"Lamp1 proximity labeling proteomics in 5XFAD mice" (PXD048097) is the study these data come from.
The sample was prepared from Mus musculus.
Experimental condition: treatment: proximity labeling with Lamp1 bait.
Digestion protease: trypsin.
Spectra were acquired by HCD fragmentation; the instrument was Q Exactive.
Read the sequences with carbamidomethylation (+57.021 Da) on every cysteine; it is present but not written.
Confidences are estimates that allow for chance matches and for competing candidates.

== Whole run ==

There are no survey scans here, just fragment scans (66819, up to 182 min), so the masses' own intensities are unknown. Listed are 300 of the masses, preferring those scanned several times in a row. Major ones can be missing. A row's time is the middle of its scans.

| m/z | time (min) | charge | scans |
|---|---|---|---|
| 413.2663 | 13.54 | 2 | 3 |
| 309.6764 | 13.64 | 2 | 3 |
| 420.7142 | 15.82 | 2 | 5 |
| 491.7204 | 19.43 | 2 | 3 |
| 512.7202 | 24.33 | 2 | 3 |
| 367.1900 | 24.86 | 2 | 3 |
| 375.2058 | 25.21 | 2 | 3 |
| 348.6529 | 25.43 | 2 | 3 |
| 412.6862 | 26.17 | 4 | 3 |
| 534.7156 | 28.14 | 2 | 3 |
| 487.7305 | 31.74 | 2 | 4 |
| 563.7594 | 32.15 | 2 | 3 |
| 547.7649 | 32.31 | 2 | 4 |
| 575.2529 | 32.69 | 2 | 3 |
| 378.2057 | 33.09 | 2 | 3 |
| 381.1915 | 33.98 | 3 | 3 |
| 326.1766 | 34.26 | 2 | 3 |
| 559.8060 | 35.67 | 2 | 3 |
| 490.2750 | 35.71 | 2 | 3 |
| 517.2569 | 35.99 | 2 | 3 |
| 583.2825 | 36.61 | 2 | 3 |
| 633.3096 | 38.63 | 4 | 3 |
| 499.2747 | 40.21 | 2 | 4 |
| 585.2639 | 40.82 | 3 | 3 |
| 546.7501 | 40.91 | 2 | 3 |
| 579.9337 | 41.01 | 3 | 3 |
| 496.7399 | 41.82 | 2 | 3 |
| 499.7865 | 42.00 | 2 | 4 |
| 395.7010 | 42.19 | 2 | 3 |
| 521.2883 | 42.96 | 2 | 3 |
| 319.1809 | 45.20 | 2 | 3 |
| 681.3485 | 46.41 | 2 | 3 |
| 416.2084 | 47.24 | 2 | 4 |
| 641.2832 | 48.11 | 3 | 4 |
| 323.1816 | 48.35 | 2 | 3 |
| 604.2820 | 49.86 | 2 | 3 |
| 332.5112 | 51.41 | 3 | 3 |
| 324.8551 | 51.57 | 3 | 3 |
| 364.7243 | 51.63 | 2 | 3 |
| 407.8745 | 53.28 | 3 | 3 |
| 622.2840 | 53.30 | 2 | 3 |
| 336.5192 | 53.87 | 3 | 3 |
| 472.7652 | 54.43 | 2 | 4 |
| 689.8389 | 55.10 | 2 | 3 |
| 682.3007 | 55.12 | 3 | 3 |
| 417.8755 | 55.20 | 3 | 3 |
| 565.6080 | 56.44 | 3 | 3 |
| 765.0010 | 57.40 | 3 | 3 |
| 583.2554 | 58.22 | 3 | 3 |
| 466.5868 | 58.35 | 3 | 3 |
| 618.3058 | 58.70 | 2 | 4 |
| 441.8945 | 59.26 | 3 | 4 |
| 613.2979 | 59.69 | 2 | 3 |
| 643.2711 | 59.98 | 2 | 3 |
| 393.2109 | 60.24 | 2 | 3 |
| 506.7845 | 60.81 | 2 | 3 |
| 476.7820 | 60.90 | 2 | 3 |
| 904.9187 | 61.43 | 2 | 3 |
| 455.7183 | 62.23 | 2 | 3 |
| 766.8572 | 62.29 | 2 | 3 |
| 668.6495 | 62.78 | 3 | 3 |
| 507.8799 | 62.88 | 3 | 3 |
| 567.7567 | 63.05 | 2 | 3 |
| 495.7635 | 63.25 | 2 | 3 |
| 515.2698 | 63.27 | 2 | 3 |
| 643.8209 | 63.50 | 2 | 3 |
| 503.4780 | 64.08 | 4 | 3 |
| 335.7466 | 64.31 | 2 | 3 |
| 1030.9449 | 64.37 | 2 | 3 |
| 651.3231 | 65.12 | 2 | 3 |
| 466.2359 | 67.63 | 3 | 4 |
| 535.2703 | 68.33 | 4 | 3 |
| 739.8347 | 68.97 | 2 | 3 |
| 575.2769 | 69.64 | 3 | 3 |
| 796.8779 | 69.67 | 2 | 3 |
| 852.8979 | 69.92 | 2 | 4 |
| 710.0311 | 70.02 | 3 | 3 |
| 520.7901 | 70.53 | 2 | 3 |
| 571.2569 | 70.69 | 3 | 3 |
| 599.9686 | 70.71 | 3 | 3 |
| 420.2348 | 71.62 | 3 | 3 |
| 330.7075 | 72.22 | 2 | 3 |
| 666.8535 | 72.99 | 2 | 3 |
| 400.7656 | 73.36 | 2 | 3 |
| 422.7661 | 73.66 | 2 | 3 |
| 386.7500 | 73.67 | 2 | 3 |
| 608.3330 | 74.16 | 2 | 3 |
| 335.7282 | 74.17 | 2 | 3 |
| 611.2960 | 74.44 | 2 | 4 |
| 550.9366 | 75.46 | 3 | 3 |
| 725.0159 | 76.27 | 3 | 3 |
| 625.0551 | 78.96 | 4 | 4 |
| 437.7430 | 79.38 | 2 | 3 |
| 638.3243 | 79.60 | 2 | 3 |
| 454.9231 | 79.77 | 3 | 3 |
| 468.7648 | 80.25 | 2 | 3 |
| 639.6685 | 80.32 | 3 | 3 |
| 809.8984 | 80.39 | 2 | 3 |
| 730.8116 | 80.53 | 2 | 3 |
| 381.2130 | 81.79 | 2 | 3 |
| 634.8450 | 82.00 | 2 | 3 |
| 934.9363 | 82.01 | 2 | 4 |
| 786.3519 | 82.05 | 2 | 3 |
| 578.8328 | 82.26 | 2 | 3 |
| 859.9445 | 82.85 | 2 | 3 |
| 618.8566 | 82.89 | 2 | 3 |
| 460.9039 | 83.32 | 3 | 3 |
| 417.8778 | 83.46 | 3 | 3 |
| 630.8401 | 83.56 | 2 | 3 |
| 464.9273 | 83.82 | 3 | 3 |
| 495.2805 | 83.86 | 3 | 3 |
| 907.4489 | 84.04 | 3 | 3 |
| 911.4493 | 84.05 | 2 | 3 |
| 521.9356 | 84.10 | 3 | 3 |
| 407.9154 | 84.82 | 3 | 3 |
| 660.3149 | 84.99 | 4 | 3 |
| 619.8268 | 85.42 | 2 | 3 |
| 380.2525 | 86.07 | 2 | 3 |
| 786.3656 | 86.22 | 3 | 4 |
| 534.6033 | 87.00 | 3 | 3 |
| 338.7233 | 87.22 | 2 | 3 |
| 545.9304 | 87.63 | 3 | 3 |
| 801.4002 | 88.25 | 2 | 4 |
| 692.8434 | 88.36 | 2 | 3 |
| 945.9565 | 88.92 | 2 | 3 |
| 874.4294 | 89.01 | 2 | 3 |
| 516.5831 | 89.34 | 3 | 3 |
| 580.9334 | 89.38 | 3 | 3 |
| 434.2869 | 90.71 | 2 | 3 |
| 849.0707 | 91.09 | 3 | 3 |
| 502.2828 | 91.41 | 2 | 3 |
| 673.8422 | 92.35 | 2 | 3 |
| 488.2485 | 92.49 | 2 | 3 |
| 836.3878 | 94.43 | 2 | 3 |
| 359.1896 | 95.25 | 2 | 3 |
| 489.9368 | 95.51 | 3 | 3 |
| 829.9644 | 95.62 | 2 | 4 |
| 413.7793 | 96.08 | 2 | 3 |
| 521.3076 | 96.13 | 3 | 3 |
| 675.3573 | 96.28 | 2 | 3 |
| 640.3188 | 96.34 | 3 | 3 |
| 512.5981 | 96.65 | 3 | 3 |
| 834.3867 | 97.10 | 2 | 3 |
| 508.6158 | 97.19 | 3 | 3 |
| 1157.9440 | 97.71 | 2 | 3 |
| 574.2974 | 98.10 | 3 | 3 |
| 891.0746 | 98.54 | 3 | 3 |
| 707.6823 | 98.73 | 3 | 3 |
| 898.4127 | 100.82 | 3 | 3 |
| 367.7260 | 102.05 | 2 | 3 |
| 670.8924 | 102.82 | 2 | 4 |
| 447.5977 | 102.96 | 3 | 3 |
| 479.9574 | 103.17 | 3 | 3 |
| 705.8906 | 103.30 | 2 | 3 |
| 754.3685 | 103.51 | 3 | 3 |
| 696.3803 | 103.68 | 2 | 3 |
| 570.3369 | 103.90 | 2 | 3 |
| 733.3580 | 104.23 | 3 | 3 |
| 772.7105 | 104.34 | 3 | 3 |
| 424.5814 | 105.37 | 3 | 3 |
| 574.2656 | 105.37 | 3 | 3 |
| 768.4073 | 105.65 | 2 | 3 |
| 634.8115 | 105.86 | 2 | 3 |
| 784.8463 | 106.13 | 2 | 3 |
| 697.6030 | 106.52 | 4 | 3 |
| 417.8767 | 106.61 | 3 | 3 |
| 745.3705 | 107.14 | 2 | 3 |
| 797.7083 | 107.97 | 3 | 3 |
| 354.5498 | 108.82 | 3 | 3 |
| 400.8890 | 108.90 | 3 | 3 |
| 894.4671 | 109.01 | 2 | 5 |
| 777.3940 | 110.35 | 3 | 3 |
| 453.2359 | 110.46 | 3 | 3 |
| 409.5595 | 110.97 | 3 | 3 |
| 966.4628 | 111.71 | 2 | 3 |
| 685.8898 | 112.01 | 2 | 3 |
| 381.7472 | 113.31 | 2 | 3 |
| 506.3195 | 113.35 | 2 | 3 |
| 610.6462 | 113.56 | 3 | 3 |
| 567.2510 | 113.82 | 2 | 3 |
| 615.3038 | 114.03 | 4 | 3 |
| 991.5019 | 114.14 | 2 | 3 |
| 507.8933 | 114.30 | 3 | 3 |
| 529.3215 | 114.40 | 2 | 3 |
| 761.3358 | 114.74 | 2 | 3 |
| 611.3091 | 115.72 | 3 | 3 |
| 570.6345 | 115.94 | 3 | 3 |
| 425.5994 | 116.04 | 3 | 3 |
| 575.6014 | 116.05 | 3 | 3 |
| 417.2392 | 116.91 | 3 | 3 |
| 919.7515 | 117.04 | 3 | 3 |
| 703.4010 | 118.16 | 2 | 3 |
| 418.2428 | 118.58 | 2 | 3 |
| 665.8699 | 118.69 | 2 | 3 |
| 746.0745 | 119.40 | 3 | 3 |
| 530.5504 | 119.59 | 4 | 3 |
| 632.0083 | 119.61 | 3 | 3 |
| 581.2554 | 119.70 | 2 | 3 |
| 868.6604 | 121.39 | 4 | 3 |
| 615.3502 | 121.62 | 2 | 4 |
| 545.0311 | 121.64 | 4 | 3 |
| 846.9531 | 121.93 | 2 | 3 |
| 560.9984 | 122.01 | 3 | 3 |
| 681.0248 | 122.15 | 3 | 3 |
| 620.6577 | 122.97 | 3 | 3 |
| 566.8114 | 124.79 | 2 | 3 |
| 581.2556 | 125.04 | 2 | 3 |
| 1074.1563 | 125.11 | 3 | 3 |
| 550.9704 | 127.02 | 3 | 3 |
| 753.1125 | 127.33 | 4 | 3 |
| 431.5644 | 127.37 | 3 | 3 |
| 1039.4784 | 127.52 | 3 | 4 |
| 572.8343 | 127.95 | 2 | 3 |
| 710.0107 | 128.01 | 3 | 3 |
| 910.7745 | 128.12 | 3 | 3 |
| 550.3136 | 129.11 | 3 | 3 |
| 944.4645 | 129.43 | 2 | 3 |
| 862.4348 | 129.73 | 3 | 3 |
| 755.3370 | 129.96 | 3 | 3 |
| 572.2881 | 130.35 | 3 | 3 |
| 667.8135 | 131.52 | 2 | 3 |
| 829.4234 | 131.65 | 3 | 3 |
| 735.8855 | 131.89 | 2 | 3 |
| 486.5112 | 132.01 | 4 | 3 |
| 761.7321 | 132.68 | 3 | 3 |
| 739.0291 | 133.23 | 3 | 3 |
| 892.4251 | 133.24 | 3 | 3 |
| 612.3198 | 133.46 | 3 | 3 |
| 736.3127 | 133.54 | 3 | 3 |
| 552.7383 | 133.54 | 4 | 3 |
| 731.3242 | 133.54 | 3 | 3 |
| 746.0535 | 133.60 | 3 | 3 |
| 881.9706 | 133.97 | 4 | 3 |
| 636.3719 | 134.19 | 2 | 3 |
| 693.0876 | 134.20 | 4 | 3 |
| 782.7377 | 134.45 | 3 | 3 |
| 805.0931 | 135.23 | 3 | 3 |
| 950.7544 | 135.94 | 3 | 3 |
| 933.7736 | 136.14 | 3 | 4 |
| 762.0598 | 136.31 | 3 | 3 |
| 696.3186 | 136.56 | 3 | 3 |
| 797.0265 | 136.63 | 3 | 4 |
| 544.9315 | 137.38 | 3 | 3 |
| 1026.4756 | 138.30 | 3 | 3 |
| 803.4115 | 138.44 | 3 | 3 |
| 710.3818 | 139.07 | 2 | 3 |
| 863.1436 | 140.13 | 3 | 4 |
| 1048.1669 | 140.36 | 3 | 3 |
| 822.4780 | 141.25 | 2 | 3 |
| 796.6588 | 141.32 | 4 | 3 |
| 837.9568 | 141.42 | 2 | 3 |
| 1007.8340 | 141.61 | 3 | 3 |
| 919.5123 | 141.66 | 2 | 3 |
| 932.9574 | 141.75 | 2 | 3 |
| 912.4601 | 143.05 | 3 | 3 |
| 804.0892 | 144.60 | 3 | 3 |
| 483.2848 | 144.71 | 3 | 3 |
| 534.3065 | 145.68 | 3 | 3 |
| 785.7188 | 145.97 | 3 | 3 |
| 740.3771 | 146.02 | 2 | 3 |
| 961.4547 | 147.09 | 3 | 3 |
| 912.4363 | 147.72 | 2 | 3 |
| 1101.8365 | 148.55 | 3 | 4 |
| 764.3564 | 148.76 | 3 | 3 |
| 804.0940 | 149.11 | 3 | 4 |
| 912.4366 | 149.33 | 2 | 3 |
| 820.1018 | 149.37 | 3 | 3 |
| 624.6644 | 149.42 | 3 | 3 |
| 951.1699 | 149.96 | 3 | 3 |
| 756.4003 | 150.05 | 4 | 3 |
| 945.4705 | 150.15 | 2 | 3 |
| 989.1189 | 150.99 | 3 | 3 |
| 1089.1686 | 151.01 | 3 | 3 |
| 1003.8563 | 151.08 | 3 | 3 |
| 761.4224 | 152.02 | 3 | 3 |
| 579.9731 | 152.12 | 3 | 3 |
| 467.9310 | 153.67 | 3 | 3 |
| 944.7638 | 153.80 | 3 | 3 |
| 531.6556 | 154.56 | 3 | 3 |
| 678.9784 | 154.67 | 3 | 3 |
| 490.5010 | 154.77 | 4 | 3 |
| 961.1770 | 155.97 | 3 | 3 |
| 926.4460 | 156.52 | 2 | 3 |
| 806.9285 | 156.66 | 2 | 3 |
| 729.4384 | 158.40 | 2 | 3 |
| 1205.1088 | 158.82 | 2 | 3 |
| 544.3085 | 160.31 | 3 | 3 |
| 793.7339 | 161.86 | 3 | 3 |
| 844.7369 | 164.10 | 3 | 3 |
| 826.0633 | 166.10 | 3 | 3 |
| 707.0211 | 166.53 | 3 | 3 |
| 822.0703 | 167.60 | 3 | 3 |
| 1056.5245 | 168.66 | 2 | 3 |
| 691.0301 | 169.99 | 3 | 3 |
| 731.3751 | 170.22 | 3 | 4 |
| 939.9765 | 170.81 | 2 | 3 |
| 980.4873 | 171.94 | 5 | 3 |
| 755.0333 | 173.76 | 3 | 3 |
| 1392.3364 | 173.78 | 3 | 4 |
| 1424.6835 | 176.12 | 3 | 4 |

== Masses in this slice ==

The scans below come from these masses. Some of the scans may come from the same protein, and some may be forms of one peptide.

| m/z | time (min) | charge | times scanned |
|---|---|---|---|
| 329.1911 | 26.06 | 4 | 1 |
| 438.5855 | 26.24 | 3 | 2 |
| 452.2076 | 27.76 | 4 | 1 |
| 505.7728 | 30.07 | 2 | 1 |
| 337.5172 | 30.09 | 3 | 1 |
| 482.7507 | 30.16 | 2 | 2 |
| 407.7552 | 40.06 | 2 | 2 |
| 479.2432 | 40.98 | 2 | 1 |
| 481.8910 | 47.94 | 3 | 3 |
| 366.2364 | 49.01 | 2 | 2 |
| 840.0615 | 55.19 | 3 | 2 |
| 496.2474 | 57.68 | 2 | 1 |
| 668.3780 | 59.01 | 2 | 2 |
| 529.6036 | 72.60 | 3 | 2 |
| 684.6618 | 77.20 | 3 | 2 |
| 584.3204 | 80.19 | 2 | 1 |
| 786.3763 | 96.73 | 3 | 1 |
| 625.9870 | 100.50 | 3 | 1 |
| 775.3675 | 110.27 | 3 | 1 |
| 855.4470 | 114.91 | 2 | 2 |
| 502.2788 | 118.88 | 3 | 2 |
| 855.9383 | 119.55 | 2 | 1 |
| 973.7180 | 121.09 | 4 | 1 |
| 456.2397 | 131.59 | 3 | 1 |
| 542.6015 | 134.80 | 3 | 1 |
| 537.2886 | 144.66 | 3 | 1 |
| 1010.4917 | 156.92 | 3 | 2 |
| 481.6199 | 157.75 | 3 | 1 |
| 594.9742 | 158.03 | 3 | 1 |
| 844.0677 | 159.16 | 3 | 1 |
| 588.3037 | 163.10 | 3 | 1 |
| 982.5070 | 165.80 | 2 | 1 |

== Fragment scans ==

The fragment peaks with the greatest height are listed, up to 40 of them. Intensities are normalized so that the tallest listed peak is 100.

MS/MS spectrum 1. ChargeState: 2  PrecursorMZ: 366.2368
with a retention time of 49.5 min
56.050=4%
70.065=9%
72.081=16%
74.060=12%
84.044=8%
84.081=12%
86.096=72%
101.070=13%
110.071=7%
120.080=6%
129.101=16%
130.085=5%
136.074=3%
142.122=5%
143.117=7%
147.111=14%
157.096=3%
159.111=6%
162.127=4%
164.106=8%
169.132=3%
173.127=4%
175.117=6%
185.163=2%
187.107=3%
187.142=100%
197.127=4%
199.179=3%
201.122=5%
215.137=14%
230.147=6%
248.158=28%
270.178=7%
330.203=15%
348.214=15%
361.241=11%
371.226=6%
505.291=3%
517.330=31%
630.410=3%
Proposed sequence: TIGVITK, probability 98%
Protein: Dynamin-1 (Dnm1, P39053) (or a close relative)
Annotated peaks: 72.08 imm(V) | 74.06 a1 | 84.08 imm(K-NH3) | 86.10 imm(L/I) | 129.10 y1-H2O | 130.09 y1-NH3 | 147.11 y1 | 157.10 internal-GV | 187.14 a2 | 197.13 b2-H2O | 215.14 b2 | 230.15 y2-H2O | 248.16 y2 | 270.18 internal-IGV | 361.24 y3 | 371.23 b4 | 517.33 y5 | 630.41 y6

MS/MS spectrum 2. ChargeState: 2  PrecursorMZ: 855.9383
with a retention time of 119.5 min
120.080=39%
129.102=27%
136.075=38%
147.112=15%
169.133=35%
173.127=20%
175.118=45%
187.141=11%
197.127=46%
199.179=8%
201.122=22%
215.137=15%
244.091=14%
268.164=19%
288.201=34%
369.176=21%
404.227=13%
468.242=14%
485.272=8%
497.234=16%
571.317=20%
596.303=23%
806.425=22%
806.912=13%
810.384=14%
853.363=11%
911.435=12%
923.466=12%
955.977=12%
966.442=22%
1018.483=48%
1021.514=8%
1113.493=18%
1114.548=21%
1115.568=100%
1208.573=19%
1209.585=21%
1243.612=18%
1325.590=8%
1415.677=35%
Proposed sequence: VPVGDQPPDIEFQ(+0.98)IR, probability 95%
Protein: Dynamin-1 (Dnm1, P39053)
Annotated peaks: 120.08 imm(F) | 169.13 a2 | 175.12 y1 | 197.13 b2 | 244.09 internal-DQ | 288.20 y2 | 369.18 internal-PVGD | 468.24 b5 | 497.23 internal-PVGDQ | 596.30 b6 | 1115.57 y9 | 1243.61 y10 | 1415.68 y12

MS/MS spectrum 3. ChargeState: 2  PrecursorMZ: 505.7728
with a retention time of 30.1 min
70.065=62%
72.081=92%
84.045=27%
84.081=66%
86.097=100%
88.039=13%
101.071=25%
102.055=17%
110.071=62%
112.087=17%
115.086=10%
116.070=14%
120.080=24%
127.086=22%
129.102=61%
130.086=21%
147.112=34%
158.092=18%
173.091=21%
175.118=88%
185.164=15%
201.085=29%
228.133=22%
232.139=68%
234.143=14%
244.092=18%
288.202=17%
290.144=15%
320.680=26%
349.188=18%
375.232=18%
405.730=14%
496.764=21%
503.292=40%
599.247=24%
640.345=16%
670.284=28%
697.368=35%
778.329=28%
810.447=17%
Proposed sequence: EALGHQVTR, probability 99%
Protein: Probable arginine--tRNA ligase, mitochondrial (Rars2, Q3U186)
Annotated peaks: 72.08 imm(V) | 84.05 imm(E-H2O) | 86.10 imm(L/I) | 101.07 imm(Q) | 102.06 a1 | 110.07 imm(H) | 112.09 imm(R-NH3) | 158.09 y1-NH3 | 173.09 a2 | 175.12 y1 | 201.09 b2 | 228.13 internal-QV | 320.68 y5++ | 349.19 y6++ | 375.23 y3 | 405.73 y7++ | 496.76 precursor-H2O++ | 503.29 y4 | 640.35 y5 | 697.37 y6 | 810.45 y7

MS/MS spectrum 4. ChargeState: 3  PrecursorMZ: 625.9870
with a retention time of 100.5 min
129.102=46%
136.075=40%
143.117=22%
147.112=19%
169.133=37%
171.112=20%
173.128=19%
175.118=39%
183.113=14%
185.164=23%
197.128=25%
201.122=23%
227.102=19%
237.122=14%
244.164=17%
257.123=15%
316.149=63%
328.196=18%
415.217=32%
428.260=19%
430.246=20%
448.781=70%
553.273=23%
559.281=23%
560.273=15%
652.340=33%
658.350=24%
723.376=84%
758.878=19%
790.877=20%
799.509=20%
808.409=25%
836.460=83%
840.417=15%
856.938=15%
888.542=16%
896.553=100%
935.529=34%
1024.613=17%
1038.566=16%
Proposed sequence: VPVFRPM(+15.99)DLM(+15.99)VEASPR, probability 90%
Protein: Serine/threonine-protein phosphatase 2A 55 kDa regulatory subunit B alpha isoform (Ppp2r2a, Q6P1F6)
Annotated peaks: 169.13 a2 | 175.12 y1 | 197.13 b2 | 559.28 y5 | 658.35 y6 | 758.88 y13-CH4SO++ | 790.88 y13++ | 808.41 y14-CH4SO++ | 840.42 y14++

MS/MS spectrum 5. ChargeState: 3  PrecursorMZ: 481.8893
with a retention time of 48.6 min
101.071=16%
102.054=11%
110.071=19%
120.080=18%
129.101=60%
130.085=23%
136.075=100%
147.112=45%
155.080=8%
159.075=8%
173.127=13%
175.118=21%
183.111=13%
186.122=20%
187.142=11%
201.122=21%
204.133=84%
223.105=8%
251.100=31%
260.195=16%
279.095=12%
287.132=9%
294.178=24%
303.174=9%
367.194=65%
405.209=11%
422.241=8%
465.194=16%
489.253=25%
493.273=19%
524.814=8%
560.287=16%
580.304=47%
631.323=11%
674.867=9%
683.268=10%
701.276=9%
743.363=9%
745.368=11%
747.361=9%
Proposed sequence: M(+15.99)VHETSYSAQFK, probability 99%
Protein: Microtubule-associated protein 6 (Map6, Q7TSJ2)
Annotated peaks: 101.07 imm(Q) | 102.05 imm(E) | 110.07 imm(H) | 120.08 imm(F) | 129.10 y1-H2O | 130.09 y1-NH3 | 136.08 imm(Y) | 147.11 y1 | 183.11 b2-CH4SO | 287.13 internal-SAQ | 294.18 y2 | 405.21 y3-NH3 | 422.24 y3 | 493.27 y4 | 580.30 y5 | 743.36 y6

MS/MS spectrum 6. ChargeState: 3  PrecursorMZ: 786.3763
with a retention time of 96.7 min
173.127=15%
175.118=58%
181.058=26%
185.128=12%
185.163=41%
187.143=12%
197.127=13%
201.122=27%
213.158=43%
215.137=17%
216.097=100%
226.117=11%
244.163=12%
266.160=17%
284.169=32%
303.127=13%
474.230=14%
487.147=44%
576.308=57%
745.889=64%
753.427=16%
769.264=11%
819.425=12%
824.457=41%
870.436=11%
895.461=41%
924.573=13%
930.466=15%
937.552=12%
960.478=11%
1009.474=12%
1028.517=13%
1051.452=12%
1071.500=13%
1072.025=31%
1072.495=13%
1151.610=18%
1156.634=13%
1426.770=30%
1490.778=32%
Proposed sequence: SQSSNDTFPTAM(+15.99)HIAAAVEVHK, probability 90%
Protein: Fumarate hydratase, mitochondrial (Fh, P97807)
Annotated peaks: 216.10 b2 | 266.16 y2-H2O | 284.17 y2 | 303.13 b3 | 745.89 y14++ | 753.43 y7 | 819.43 y15++ | 824.46 y8 | 937.55 y9 | 1071.50 y20++ | 1426.77 y14-CH4SO | 1490.78 y14

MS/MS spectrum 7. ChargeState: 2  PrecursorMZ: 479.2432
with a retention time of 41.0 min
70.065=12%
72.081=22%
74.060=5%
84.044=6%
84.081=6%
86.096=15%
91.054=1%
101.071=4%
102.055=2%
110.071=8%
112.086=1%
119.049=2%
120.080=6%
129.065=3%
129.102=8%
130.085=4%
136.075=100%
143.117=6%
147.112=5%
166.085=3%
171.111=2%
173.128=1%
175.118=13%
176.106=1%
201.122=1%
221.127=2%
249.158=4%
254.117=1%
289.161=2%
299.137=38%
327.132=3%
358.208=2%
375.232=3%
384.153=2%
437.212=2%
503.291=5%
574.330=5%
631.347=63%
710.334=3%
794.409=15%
Proposed sequence: YYGAQTVR, probability 99%
Protein: Fumarate hydratase, mitochondrial (Fh, P97807)
Annotated peaks: 72.08 imm(V) | 74.06 imm(T) | 84.04 imm(Q-NH3) | 101.07 imm(Q) | 112.09 imm(R-NH3) | 129.07 internal-GA | 136.08 imm(Y) | 173.13 internal-TV-CO | 175.12 y1 | 201.12 internal-TV | 299.14 a2 | 327.13 b2 | 358.21 y3-NH3 | 375.23 y3 | 384.15 b3 | 503.29 y4 | 574.33 y5 | 631.35 y6 | 794.41 y7

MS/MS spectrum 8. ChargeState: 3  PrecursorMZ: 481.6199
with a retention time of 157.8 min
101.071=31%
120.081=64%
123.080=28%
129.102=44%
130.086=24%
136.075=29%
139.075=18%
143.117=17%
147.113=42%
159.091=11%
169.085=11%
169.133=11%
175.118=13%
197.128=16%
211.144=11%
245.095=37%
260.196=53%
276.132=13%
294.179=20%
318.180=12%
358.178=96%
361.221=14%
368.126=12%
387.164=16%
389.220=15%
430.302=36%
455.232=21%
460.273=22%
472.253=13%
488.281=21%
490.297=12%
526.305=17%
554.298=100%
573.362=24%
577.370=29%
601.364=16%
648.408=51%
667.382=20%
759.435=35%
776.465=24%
Proposed sequence: M(+15.99)PIPVIQAFGILK, probability 99%
Protein: Fumarate hydratase, mitochondrial (Fh, P97807)
Annotated peaks: 101.07 imm(Q) | 120.08 imm(F) | 129.10 y1-H2O | 130.09 y1-NH3 | 147.11 y1 | 169.13 internal-PV-CO | 197.13 internal-PV | 211.14 internal-PI | 245.10 b2 | 260.20 y2 | 276.13 internal-AFG | 294.18 b3-CH4SO | 318.18 internal-FGI | 358.18 b3 | 389.22 internal-AFGI | 430.30 y4 | 455.23 b4 | 526.31 a5 | 554.30 b5 | 577.37 y5 | 648.41 y6 | 667.38 b6 | 759.44 y7-NH3 | 776.47 y7

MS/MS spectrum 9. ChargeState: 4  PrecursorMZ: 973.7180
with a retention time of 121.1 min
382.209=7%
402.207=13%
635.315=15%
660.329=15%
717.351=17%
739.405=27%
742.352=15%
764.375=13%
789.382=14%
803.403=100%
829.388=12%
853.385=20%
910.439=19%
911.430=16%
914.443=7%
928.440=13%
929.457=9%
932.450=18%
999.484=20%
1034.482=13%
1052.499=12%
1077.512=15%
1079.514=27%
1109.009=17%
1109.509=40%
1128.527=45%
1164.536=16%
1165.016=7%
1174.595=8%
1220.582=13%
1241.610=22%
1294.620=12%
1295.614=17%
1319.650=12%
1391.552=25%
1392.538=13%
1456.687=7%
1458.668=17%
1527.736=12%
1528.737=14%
Proposed sequence: SPSPTVHASSTPAVNIQPDIAGGWDWHTKPGGFGM(+15.99)GSK with an M+1 precursor, probability 40%; else SPSPTVHASSTPAVNIQPDIAGGWDWHTKP(+15.99)GGFGMGSK with an M+1 precursor, probability 15%; else other, probability 45%
These differ only in where the modification sits.
Protein: Auxilin (Dnajc6, Q80TZ3), if the peptide is right
Annotated peaks under the best match: 635.32 y7-CH4SO | 660.33 b14++ | 717.35 b15++ | 789.38 y9-CH4SO | 853.39 y9 | 1034.48 b11-H2O | 1052.50 b11 | 1109.01 y21++ | 1109.51 y21++ M+1 | 1164.54 y22-NH3++ | 1220.58 b13 | 1319.65 b14 | 1456.69 y14-CH4SO

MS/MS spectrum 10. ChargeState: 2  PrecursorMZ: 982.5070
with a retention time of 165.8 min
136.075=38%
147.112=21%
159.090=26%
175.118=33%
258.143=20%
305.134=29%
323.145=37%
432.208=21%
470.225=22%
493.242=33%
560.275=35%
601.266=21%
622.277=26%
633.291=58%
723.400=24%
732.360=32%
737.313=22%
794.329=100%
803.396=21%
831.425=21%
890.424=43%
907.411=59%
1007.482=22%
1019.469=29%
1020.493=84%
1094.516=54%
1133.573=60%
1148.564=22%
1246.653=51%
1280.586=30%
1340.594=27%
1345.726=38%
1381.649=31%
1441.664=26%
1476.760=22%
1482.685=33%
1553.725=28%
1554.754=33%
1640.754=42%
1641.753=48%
Proposed sequence: TASDLMVLLLLGDESMQK, probability 99%
Protein: Rap1 GTPase-GDP dissociation stimulator 1 (Rap1gds1, E9Q912)
Annotated peaks: 147.11 y1 | 258.14 y2-NH3 | 470.23 b5-H2O | 493.24 y4 | 601.27 b6-H2O | 622.28 y5 | 737.31 y6 | 794.33 y7 | 831.43 b8 | 907.41 y8 | 1020.49 y9 | 1133.57 y10 | 1246.65 y11 | 1345.73 y12 | 1476.76 y13

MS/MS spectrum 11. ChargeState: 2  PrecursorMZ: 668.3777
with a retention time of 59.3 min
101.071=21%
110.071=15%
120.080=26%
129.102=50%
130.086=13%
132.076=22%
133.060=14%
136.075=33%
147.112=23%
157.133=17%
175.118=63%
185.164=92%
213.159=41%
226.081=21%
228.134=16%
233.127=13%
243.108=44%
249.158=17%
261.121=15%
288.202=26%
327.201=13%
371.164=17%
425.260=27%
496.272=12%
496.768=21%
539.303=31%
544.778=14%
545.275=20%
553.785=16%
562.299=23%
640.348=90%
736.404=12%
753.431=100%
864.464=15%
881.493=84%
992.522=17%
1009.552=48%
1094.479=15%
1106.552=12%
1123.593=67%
Proposed sequence: VLNQQLTNHIR, probability 99%
Protein: Dynamin-1 (Dnm1, P39053) (or a close relative)
Annotated peaks: 101.07 imm(Q) | 110.07 imm(H) | 175.12 y1 | 185.16 a2 | 213.16 b2 | 228.13 internal-LN | 243.11 internal-NQ | 288.20 y2 | 327.20 b3 | 371.16 internal-NQQ | 425.26 y3 | 496.27 y8-H2O++ | 496.77 y8-NH3++ | 539.30 y4 | 553.79 y9-NH3++ | 562.30 y9++ | 640.35 y5 | 736.40 y6-NH3 | 753.43 y6 | 864.46 y7-NH3 | 881.49 y7 | 992.52 y8-NH3 | 1009.55 y8 | 1123.59 y9

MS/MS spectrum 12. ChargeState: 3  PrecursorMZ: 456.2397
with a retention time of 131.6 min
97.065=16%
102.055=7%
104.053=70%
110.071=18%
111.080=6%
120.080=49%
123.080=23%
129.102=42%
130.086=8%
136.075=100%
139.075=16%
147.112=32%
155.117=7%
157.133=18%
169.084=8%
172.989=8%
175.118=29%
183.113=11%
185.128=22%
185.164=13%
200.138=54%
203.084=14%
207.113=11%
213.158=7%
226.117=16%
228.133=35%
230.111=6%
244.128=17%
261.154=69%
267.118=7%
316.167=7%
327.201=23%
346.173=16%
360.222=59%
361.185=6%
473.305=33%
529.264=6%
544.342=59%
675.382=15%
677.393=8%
Proposed sequence: NLVDSYMAIVNK, probability 99%
Protein: Dynamin-1 (Dnm1, P39053)
Annotated peaks: 104.05 imm(M) | 129.10 y1-H2O | 130.09 y1-NH3 | 136.08 imm(Y) | 147.11 y1 | 157.13 internal-AI-CO | 185.13 internal-AI | 185.16 internal-LV-CO | 200.14 a2 | 203.08 internal-MA | 213.16 internal-LV | 228.13 b2 | 244.13 y2-NH3 | 261.15 y2 | 316.17 internal-MAI | 327.20 b3 | 360.22 y3 | 473.31 y4 | 529.26 b5 | 544.34 y5 | 675.38 y6

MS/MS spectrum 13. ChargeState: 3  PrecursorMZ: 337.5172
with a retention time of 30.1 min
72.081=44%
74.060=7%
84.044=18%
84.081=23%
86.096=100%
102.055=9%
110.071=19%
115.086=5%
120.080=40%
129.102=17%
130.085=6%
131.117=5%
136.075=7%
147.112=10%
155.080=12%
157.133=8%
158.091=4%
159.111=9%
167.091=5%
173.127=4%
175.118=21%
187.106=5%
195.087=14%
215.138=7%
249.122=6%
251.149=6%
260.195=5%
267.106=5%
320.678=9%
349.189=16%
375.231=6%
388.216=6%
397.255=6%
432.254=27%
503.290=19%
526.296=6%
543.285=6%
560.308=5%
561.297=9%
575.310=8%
Same neutral mass as scan 3, in a different charge state and at about the same time. The peaks in common include that scan's y1, y3, y4, y5++ and y6++.
Proposed sequence: EALGHQVTR, probability 99%
Protein: Probable arginine--tRNA ligase, mitochondrial (Rars2, Q3U186)
Annotated peaks: 72.08 imm(V) | 74.06 imm(T) | 84.04 imm(E-H2O) | 86.10 imm(L/I) | 102.06 a1 | 110.07 imm(H) | 158.09 y1-NH3 | 167.09 internal-GH-CO | 175.12 y1 | 195.09 internal-GH | 320.68 y5++ | 349.19 y6++ | 375.23 y3 | 503.29 y4

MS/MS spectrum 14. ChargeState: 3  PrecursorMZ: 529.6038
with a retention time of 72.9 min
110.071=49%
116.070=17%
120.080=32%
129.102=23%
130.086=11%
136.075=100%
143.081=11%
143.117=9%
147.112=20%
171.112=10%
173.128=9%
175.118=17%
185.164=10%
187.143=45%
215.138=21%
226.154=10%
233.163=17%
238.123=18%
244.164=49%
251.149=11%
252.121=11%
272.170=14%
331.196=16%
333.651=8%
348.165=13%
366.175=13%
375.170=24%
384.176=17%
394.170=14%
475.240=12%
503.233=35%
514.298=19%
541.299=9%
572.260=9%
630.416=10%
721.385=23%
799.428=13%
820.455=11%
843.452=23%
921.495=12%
Proposed sequence: HLDHYTVYNLSPK, probability 99%
Protein: Auxilin (Dnajc6, Q80TZ3)
Annotated peaks: 110.07 imm(H) | 129.10 y1-H2O | 130.09 y1-NH3 | 136.08 imm(Y) | 147.11 y1 | 226.15 y2-H2O | 244.16 y2 | 251.15 b2 | 252.12 b4++ | 331.20 y3 | 333.65 b5++ | 348.17 b3-H2O | 366.18 b3 | 375.17 b6-H2O++ | 384.18 b6++ | 475.24 a4 | 503.23 b4 | 541.30 y5-NH3 | 572.26 b9++ | 721.39 y6 | 820.46 y7 | 921.50 y8

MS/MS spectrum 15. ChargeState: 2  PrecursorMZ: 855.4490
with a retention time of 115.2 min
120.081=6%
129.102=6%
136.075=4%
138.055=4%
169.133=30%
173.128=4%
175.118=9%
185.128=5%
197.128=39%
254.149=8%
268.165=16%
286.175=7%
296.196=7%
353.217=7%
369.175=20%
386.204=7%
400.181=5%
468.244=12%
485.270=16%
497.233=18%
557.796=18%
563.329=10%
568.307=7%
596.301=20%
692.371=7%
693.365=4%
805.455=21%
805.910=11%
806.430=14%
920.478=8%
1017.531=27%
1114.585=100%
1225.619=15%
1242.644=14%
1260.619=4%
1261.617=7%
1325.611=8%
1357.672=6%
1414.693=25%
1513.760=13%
Compared with scan 2, the neutral mass is about 0.98 Da lighter. The peaks in common include that scan's b2, b5, b6 and y1. Shifted by that mass: scan 2's y9 to 1114.59, y10 to 1242.64, y12 to 1414.69.
Proposed sequence: VPVGDQPPDIEFQIR, probability 99%
Protein: Dynamin-1 (Dnm1, P39053)
Annotated peaks: 120.08 imm(F) | 169.13 a2 | 175.12 y1 | 197.13 b2 | 254.15 internal-PVG | 296.20 b3 | 353.22 b4 | 369.18 internal-PVGD | 400.18 internal-VGDQ | 468.24 b5 | 497.23 internal-PVGDQ | 557.80 y9++ | 563.33 y4 | 568.31 a6 | 596.30 b6 | 692.37 y5 | 805.46 y6 | 805.91 y14++ | 920.48 y7 | 1017.53 y8 | 1114.59 y9 | 1225.62 y10-NH3 | 1242.64 y10 | 1357.67 y11 | 1414.69 y12 | 1513.76 y13

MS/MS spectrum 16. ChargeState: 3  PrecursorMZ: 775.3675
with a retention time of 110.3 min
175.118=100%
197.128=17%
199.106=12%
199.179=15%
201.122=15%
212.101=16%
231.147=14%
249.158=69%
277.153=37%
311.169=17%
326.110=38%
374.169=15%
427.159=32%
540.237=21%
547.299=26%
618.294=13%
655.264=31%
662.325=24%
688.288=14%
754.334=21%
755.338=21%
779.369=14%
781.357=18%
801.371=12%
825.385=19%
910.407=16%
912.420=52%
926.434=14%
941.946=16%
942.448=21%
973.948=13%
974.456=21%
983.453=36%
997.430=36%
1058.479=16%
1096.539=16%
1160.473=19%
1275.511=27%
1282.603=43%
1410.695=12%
Proposed sequence: IYTPM(+15.99)EYKGELASYDMQLR, probability 99%
Protein: Isocitrate dehydrogenase [NAD] subunit, mitochondrial (Idh3b, Q91VA7)
Annotated peaks: 175.12 y1 | 199.11 internal-TP | 249.16 a2 | 277.15 b2 | 547.30 y4 | 662.33 y5 | 825.39 y6 | 912.42 y7 | 941.95 y16-CH4SO++ | 942.45 y16-CH4SO++ M+1 | 973.95 y16++ | 974.46 y16++ M+1 | 983.45 y8 | 1096.54 y9 | 1282.60 y11 | 1410.70 y12

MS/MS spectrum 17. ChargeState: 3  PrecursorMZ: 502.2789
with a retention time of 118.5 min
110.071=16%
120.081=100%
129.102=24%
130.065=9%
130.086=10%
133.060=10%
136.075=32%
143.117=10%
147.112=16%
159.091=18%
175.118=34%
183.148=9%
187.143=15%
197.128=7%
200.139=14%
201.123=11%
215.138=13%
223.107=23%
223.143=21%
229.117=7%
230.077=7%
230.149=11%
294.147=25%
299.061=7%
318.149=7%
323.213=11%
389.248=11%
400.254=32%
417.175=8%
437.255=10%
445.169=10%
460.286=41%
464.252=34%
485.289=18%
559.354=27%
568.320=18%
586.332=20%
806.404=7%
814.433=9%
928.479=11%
Proposed sequence: KGWLTIN(+0.98)NIGIM(+15.99)K, probability 85%; else KGWLTINN(+0.98)IGIM(+15.99)K, probability 15%
These differ only in where the modification sits.
Protein: Dynamin-1 (Dnm1, P39053)
Annotated peaks under the best match: 129.10 y1-H2O | 130.09 y1-NH3 | 147.11 y1 | 159.09 imm(W) | 230.15 y2-CH4SO | 294.15 y2 | 318.15 internal-GIM(+15.99) | 400.25 y4-CH4SO | 464.25 y4 | 485.29 b4 | 568.32 b5-H2O | 586.33 b5 | 806.40 y7 | 928.48 b8

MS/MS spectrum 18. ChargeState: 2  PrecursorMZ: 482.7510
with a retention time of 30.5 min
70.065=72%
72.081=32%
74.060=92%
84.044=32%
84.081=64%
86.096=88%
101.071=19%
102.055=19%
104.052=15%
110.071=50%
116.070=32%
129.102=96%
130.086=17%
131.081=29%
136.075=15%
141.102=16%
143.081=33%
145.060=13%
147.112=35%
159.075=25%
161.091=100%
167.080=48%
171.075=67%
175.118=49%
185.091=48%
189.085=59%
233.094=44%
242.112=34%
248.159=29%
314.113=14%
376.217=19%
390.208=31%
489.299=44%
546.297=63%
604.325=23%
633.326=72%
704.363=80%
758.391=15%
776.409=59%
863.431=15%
Proposed sequence: TSATDLQTK, probability 99%
Protein: 3'(2'),5'-bisphosphate nucleotidase 1 (Bpnt1, Q9Z0S1)
Annotated peaks: 74.06 a1 | 84.04 imm(Q-NH3) | 84.08 imm(K-NH3) | 86.10 imm(L/I) | 101.07 imm(Q) | 129.10 y1-H2O | 130.09 y1-NH3 | 131.08 internal-SA-CO | 147.11 y1 | 159.08 internal-SA | 161.09 a2 | 171.08 b2-H2O | 189.09 b2 | 242.11 b3-H2O | 248.16 y2 | 376.22 y3 | 489.30 y4 | 604.33 y5 | 758.39 y7-H2O | 776.41 y7

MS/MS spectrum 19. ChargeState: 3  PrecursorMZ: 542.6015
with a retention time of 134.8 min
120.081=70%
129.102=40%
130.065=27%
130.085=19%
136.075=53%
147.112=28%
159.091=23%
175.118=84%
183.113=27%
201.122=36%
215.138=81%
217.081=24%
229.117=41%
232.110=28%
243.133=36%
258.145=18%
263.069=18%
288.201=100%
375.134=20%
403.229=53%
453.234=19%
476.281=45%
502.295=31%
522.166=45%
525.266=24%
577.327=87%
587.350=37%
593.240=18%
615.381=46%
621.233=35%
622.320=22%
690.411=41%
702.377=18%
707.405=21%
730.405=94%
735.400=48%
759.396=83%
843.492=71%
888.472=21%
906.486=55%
Proposed sequence: CVDM(+15.99)VVSELTSTIR, probability 99%
Protein: a variant or close relative of Dynamin-1 (Dnm1, P39053)
Annotated peaks: 175.12 y1 | 232.11 a2 | 288.20 y2 | 375.13 b3 | 476.28 y4 | 522.17 b4 | 577.33 y5 | 593.24 a5 | 621.23 b5 | 690.41 y6 | 888.47 y8-H2O | 906.49 y8

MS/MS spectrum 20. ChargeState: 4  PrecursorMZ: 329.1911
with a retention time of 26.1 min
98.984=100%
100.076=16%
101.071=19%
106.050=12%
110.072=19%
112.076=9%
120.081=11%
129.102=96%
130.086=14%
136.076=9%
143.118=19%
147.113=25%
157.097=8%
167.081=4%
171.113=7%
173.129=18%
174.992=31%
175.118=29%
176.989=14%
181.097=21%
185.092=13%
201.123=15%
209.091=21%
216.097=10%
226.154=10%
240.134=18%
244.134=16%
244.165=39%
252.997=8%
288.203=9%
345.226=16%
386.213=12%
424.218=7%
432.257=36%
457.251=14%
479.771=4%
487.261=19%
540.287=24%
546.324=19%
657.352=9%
Proposed sequence: VEKPSVQSSKPK, probability 90%
Protein: Microtubule-associated protein 6 (Map6, Q7TSJ2)
Annotated peaks: 101.07 imm(Q) | 129.10 y1-H2O | 130.09 y1-NH3 | 147.11 y1 | 201.12 a2 | 226.15 y2-H2O | 244.17 y2 | 546.32 y5 | 657.35 y6-NH3

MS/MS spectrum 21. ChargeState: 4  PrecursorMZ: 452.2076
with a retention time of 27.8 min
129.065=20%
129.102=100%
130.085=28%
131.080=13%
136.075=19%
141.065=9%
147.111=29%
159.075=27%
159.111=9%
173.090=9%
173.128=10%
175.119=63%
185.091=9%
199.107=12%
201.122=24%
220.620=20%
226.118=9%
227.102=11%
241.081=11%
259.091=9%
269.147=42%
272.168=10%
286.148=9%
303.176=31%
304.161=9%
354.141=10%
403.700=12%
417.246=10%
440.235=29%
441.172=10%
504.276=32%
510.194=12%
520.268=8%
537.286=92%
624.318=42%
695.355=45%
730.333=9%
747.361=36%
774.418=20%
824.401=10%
Proposed sequence: VSEHSSPEEEASPHQR, probability 90%
Protein: Protein phosphatase 1 regulatory subunit 1B (Ppp1r1b, Q60829)
Annotated peaks: 131.08 internal-AS-CO | 141.07 internal-AS-H2O | 159.08 internal-AS | 159.11 a2 | 175.12 y1 | 185.09 internal-SP | 199.11 internal-PE-CO | 220.62 y3++ | 227.10 internal-PE | 241.08 internal-EE-H2O | 259.09 internal-EE | 269.15 y4++ | 286.15 y2-NH3 | 303.18 y2 | 354.14 internal-SEH | 403.70 y7-H2O++ | 440.24 y3 | 441.17 internal-SEHS | 537.29 y4 | 624.32 y5 | 695.36 y6 | 824.40 y7

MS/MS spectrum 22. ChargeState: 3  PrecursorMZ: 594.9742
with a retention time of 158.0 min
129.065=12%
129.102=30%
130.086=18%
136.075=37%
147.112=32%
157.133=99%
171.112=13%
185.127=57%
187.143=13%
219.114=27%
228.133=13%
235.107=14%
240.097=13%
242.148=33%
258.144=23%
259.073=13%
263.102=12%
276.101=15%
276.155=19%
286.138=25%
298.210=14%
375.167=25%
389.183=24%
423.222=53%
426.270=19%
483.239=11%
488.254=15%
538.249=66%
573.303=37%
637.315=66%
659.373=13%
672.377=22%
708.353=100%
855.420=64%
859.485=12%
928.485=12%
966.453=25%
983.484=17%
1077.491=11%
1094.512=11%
Proposed sequence: ALLQM(+15.99)VQQFAVDFEK, probability 99%
Protein: Dynamin-1 (Dnm1, P39053) (or a close relative)
Annotated peaks: 129.10 y1-H2O | 130.09 y1-NH3 | 147.11 y1 | 157.13 a2 | 171.11 internal-AV | 185.13 b2 | 219.11 internal-FA | 228.13 internal-VQ | 235.11 internal-DF-CO | 242.15 internal-LQ | 258.14 y2-H2O | 263.10 internal-DF | 276.10 internal-QM(+15.99) | 276.16 y2 | 286.14 internal-AVD | 298.21 b3 | 375.17 internal-QM(+15.99)V | 389.18 internal-LQM(+15.99) | 423.22 y3 | 426.27 b4 | 483.24 y8-H2O++ | 488.25 internal-LQM(+15.99)V | 538.25 y4 | 573.30 b5 | 637.32 y5 | 672.38 b6 | 708.35 y6 | 855.42 y7 | 928.49 b8 | 966.45 y8-NH3 | 983.48 y8 | 1094.51 y9-NH3

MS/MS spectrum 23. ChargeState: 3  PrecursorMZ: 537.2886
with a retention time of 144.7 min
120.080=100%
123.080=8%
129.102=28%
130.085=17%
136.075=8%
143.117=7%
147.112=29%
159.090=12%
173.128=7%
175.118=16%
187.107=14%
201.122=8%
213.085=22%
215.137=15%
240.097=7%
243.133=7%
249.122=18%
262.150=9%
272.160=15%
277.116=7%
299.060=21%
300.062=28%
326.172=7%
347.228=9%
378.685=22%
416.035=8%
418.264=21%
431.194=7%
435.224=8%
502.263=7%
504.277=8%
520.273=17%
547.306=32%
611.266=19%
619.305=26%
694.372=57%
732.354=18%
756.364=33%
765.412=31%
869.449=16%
Proposed sequence: TGLFTPDLAFEATVK, probability 99%
Protein: a variant or close relative of Dynamin-1 (Dnm1, P39053)
Annotated peaks: 120.08 imm(F) | 129.10 y1-H2O | 130.09 y1-NH3 | 147.11 y1 | 201.12 y4-NH3++ | 213.09 internal-PD | 249.12 internal-FT | 272.16 b3 | 277.12 internal-FE | 326.17 internal-PDL | 347.23 y3 | 418.26 y4 | 502.26 b5-H2O | 520.27 b5 | 547.31 y5 | 694.37 y6 | 732.35 b7 | 765.41 y7

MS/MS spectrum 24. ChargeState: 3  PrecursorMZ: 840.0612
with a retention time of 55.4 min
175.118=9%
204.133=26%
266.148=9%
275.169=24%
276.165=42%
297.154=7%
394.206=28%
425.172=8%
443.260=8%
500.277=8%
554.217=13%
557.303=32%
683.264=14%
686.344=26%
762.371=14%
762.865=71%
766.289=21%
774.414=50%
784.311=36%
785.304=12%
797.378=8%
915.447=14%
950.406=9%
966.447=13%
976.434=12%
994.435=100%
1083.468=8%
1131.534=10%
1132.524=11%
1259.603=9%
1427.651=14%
Proposed sequence: TEGHEETPLPPAQSQ(+0.98)TQEGGPAAGK, probability 70%; else TEGHEETPLPPAQ(+0.98)SQTQEGGPAAGK, probability 25%
These differ only in where the modification sits.
Protein: Microtubule-associated protein 6 (Map6, Q7TSJ2)
Annotated peaks under the best match: 204.13 y2 | 266.15 internal-PPA | 275.17 y3 | 297.15 internal-PAQ | 394.21 internal-PPAQ | 425.17 b4 | 443.26 y5 | 500.28 y6 | 554.22 b5 | 557.30 y7 | 683.26 b6 | 686.34 y8 | 762.87 y16++ | 766.29 b7-H2O | 784.31 b7 | 797.38 y9-NH3 | 915.45 y10 | 966.45 a9 | 976.43 b9-H2O | 994.44 b9 | 1131.53 y12 | 1259.60 b12 | 1427.65 y15

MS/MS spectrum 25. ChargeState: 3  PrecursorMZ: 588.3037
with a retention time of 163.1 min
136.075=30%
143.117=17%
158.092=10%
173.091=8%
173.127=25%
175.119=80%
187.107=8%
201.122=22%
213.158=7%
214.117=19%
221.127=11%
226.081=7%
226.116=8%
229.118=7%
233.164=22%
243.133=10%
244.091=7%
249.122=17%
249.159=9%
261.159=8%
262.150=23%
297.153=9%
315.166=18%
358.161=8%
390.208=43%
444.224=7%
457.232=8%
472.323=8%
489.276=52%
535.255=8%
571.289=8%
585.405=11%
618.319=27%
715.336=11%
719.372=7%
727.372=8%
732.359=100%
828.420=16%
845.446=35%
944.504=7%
Proposed sequence: GGVTFLEDVLNEVQSR, probability 99%
Protein: Probable arginine--tRNA ligase, mitochondrial (Rars2, Q3U186)
Annotated peaks: 158.09 y1-NH3 | 173.13 internal-VT-CO | 175.12 y1 | 201.12 internal-VT | 213.16 internal-VL | 214.12 b3 | 221.13 internal-TF-CO | 226.08 internal-NE-H2O | 229.12 internal-EV | 233.16 internal-FL-CO | 243.13 internal-LE | 244.09 internal-NE | 249.12 internal-TF | 261.16 internal-FL | 262.15 y2 | 297.15 b4-H2O | 315.17 b4 | 358.16 internal-LED | 390.21 y3 | 444.22 b5-H2O | 489.28 y4 | 618.32 y5 | 715.34 y6-NH3 | 732.36 y6 | 828.42 y7-NH3 | 845.45 y7 | 944.50 y8

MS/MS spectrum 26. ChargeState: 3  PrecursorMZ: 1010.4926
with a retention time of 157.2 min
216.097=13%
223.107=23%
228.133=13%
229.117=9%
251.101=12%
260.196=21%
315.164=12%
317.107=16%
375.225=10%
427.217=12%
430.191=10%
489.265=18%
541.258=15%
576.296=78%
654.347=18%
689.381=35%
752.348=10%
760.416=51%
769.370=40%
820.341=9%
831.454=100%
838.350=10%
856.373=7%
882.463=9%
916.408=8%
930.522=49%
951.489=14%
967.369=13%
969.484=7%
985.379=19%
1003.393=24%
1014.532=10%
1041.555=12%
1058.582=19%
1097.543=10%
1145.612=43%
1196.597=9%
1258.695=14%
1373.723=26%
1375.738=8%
Proposed sequence: SYSSSSGSLM(+15.99)PSLENLDLSQVAAISNDLK, probability 99%
Protein: Neurofilament light polypeptide (Nefl, P08551)
Annotated peaks: 216.10 internal-SQ | 223.11 a2 | 228.13 internal-NL | 229.12 internal-LD | 251.10 b2 | 260.20 y2 | 315.16 internal-SQV | 317.11 internal-SND | 375.23 y3 | 427.22 internal-PSLE | 430.19 internal-ISND | 489.27 y4 | 541.26 internal-PSLEN | 576.30 y5 | 654.35 internal-PSLENL | 689.38 y6 | 760.42 y7 | 831.45 y8 | 838.35 b9-H2O | 856.37 b9 | 930.52 y9 | 1003.39 b10 | 1041.56 y10-NH3 | 1058.58 y10 | 1145.61 y11 | 1258.70 y12 | 1373.72 y13

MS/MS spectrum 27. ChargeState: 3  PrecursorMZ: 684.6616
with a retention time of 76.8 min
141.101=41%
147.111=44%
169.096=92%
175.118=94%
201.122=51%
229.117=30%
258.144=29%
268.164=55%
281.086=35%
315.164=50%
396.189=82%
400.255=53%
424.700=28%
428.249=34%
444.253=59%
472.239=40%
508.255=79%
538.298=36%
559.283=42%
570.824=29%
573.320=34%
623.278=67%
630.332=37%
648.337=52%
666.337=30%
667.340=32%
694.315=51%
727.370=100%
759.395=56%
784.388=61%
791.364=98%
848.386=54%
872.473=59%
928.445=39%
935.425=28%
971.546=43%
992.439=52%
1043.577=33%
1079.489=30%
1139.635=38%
Proposed sequence: SGLGLGAASASTSGSGPADSVM(+15.99)R, probability 99%
Protein: Microtubule-associated protein 6 (Map6, Q7TSJ2)
Annotated peaks: 141.10 internal-PA-CO | 169.10 internal-PA | 175.12 y1 | 258.14 b3 | 315.16 b4 | 396.19 y7++ | 400.26 a5 | 424.70 y8++ | 428.25 b5 | 444.25 y4-CH4SO | 508.26 y4 | 538.30 b7-H2O | 559.28 y5-CH4SO | 623.28 y5 | 694.32 y6 | 727.37 y7-CH4SO | 784.39 y8-CH4SO | 791.36 y7 | 848.39 y8 | 928.45 y10-CH4SO | 935.43 y9 | 992.44 y10 | 1079.49 y11

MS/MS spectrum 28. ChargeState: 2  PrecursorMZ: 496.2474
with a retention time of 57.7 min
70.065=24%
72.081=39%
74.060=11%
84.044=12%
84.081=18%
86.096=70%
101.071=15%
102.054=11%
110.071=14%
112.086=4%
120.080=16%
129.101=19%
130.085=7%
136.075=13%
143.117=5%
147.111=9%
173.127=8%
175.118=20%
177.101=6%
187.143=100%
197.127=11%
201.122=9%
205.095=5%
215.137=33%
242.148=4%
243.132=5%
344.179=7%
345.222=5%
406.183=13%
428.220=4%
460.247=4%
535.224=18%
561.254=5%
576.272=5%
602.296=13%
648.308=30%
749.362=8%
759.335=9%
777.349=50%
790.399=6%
Proposed sequence: TLEIEACR, probability 99%
Protein: Neurofilament light polypeptide (Nefl, P08551)
Annotated peaks: 74.06 a1 | 84.04 imm(E-H2O) | 86.10 imm(L/I) | 102.05 imm(E) | 112.09 imm(R-NH3) | 175.12 y1 | 187.14 a2 | 197.13 b2-H2O | 215.14 b2 | 243.13 internal-LE | 344.18 b3 | 406.18 y3 | 535.22 y4 | 648.31 y5 | 759.34 y6-H2O | 777.35 y6

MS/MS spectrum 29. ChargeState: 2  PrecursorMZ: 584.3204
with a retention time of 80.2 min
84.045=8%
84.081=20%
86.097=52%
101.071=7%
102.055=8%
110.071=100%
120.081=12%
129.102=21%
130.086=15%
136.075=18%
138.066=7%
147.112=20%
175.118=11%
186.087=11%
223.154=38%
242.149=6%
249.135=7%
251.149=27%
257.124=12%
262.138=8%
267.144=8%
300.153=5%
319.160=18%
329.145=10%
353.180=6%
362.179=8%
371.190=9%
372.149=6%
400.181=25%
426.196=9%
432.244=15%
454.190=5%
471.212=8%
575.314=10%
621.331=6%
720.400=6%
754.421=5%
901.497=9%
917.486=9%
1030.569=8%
Proposed sequence: HLEISVNDLK, probability 85%; else other, probability 15%
Protein: NALP-beta (Nlrp4d, Q66X24)
Annotated peaks: 84.05 imm(E-H2O) | 84.08 imm(K-NH3) | 86.10 imm(L/I) | 102.06 imm(E) | 110.07 imm(H) | 129.10 y1-H2O | 130.09 y1-NH3 | 147.11 y1 | 223.15 a2 | 251.15 b2 | 329.15 internal-VND | 362.18 b3-H2O | 575.31 precursor-H2O++ | 917.49 y8 | 1030.57 y9

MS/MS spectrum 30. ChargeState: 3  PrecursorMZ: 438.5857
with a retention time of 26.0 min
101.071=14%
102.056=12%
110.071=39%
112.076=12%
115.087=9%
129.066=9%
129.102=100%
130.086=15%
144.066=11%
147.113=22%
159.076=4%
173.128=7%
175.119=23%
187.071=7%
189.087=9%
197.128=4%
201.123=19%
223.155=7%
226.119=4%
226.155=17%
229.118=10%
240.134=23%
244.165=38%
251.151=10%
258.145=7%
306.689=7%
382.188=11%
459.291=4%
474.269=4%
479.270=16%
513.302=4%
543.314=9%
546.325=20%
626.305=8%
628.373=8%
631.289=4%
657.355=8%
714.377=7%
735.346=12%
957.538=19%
The same neutral mass as scan 20, in a different charge state and at about the same time. Recurring here: scan 20's y1, y2 and y5.
Proposed sequence: VEKPSVQSSKPK, probability 99%
Protein: Microtubule-associated protein 6 (Map6, Q7TSJ2)
Annotated peaks: 101.07 imm(Q) | 102.06 imm(E) | 129.10 y1-H2O | 130.09 y1-NH3 | 147.11 y1 | 201.12 a2 | 226.16 y2-H2O | 229.12 b2 | 244.17 y2 | 459.29 y4 | 479.27 y9++ | 543.31 y10++ | 546.33 y5 | 657.36 y6-NH3 | 957.54 y9

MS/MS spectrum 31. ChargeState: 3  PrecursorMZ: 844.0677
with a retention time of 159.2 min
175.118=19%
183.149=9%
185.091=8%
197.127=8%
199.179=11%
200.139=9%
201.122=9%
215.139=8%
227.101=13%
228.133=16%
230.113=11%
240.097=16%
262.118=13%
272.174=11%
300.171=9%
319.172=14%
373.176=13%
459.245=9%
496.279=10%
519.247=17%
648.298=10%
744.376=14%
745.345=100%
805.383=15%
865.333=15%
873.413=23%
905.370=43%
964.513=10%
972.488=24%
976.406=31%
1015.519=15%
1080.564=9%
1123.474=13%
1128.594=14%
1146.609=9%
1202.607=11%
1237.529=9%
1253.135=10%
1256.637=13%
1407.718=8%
Proposed sequence: EQSPLLHLDLFNFACPEAEGSR, probability 90%
Protein: Coiled-coil domain-containing protein 177 (Ccdc177, Q3UHB8)
Annotated peaks: 175.12 y1 | 185.09 internal-SP | 227.10 internal-PE | 230.11 a2 | 240.10 b2-H2O | 262.12 internal-FN | 319.17 y3 | 373.18 y7++ | 519.25 y5 | 648.30 y6 | 745.35 y7 | 905.37 y8 | 976.41 y9 | 1015.52 b9-H2O | 1123.47 y10 | 1128.59 b10-H2O | 1146.61 b10 | 1237.53 y11 | 1407.72 b12

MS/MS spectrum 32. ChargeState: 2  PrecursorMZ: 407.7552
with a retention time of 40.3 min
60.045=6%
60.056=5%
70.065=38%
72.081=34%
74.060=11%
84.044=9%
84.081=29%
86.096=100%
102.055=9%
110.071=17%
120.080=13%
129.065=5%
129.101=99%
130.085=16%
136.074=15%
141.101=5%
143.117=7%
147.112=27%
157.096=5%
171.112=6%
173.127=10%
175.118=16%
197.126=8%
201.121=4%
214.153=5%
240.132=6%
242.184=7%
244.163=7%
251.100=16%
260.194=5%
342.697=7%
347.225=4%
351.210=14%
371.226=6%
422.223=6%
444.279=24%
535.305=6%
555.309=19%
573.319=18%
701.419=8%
Proposed sequence: LKEPSIK, probability 50%; else LKEPSLK, probability 50%
I/L variants: identical fragment masses.
Protein: a variant or close relative of Dynamin-1 (Dnm1, P39053)
Annotated peaks under the best match: 60.05 imm(S) | 70.07 imm(P) | 84.04 imm(E-H2O) | 84.08 imm(K-NH3) | 86.10 imm(L/I) | 102.06 imm(E) | 129.10 y1-H2O | 130.09 y1-NH3 | 147.11 y1 | 173.13 internal-SI-CO | 201.12 internal-SI | 242.18 b2 | 260.19 y2 | 342.70 y6-NH3++ | 347.23 y3 | 351.21 y6++ | 371.23 b3 | 444.28 y4 | 555.31 b5 | 573.32 y5 | 701.42 y6

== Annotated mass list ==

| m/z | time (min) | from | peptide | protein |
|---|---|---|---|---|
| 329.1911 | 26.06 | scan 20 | VEKPSVQSSKPK | Map6 |
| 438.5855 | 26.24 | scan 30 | VEKPSVQSSKPK | Map6 |
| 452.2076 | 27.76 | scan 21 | VSEHSSPEEEASPHQR | Ppp1r1b |
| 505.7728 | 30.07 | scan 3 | EALGHQVTR | Rars2 |
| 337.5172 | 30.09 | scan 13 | EALGHQVTR | Rars2 |
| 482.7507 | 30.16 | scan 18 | TSATDLQTK | Bpnt1 |
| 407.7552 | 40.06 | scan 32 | LKEPSIK (I or L uncertain) | a variant or close relative of Dnm1 |
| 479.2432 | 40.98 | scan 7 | YYGAQTVR | Fh |
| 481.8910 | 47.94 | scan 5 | M(+15.99)VHETSYSAQFK | Map6 |
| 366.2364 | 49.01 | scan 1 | TIGVITK | Dnm1 (or a close relative) |
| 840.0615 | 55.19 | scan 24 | TEGHEETPLPPAQSQ(+0.98)TQEGGPAAGK (site uncertain) | Map6 |
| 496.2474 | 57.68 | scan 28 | TLEIEACR | Nefl |
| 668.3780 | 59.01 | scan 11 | VLNQQLTNHIR | Dnm1 (or a close relative) |
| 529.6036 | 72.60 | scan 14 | HLDHYTVYNLSPK | Dnajc6 |
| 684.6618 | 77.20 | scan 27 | SGLGLGAASASTSGSGPADSVM(+15.99)R | Map6 |
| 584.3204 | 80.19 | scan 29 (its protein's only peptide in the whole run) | HLEISVNDLK | Nlrp4d (rests on one peptide) |
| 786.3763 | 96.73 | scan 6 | SQSSNDTFPTAM(+15.99)HIAAAVEVHK | Fh |
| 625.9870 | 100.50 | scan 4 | VPVFRPM(+15.99)DLM(+15.99)VEASPR | Ppp2r2a |
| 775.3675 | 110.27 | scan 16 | IYTPM(+15.99)EYKGELASYDMQLR | Idh3b |
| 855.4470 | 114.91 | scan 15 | VPVGDQPPDIEFQIR | Dnm1 |
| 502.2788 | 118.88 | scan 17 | KGWLTIN(+0.98)NIGIM(+15.99)K (site uncertain) | Dnm1 |
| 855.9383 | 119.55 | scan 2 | VPVGDQPPDIEFQ(+0.98)IR | Dnm1 |
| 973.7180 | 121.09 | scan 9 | SPSPTVHASSTPAVNIQPDIAGGWDWHTKPGGFGM(+15.99)GSK with an M+1 precursor (only a guess) | Dnajc6, if the peptide is right |
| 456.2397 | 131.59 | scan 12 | NLVDSYMAIVNK | Dnm1 |
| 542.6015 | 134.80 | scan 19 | CVDM(+15.99)VVSELTSTIR | a variant or close relative of Dnm1 |
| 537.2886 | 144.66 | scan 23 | TGLFTPDLAFEATVK | a variant or close relative of Dnm1 |
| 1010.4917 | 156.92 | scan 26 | SYSSSSGSLM(+15.99)PSLENLDLSQVAAISNDLK | Nefl |
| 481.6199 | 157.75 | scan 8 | M(+15.99)PIPVIQAFGILK | Fh |
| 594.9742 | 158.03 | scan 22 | ALLQM(+15.99)VQQFAVDFEK | Dnm1 (or a close relative) |
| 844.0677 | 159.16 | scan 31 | EQSPLLHLDLFNFACPEAEGSR | Ccdc177 |
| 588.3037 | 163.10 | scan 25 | GGVTFLEDVLNEVQSR | Rars2 |
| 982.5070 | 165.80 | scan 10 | TASDLMVLLLLGDESMQK | Rap1gds1 |

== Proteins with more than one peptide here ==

- Scans 1, 2, 11, 12, 15, 17, 19, 22, 23 and 32: 9 peptides of Dynamin-1 (Dnm1, P39053) or of its close relatives.
- Scans 3, 13 and 25: 2 peptides of Probable arginine--tRNA ligase, mitochondrial (Rars2, Q3U186). These scans cover residues 159-167 and 388-403 of its 578 residues.
- Scans 5, 20, 24, 27 and 30: 4 peptides of Microtubule-associated protein 6 (Map6, Q7TSJ2). These scans cover residues 98-120, 340-364, 459-470 and 503-514 of its 906 residues.
- Scans 6, 7 and 8: 3 peptides of Fumarate hydratase, mitochondrial (Fh, P97807). These scans cover residues 64-71, 85-97 and 181-202 of its 507 residues.
- Scans 26 and 28: 2 peptides of Neurofilament light polypeptide (Nefl, P08551). These scans cover residues 56-84 and 317-324 of its 543 residues.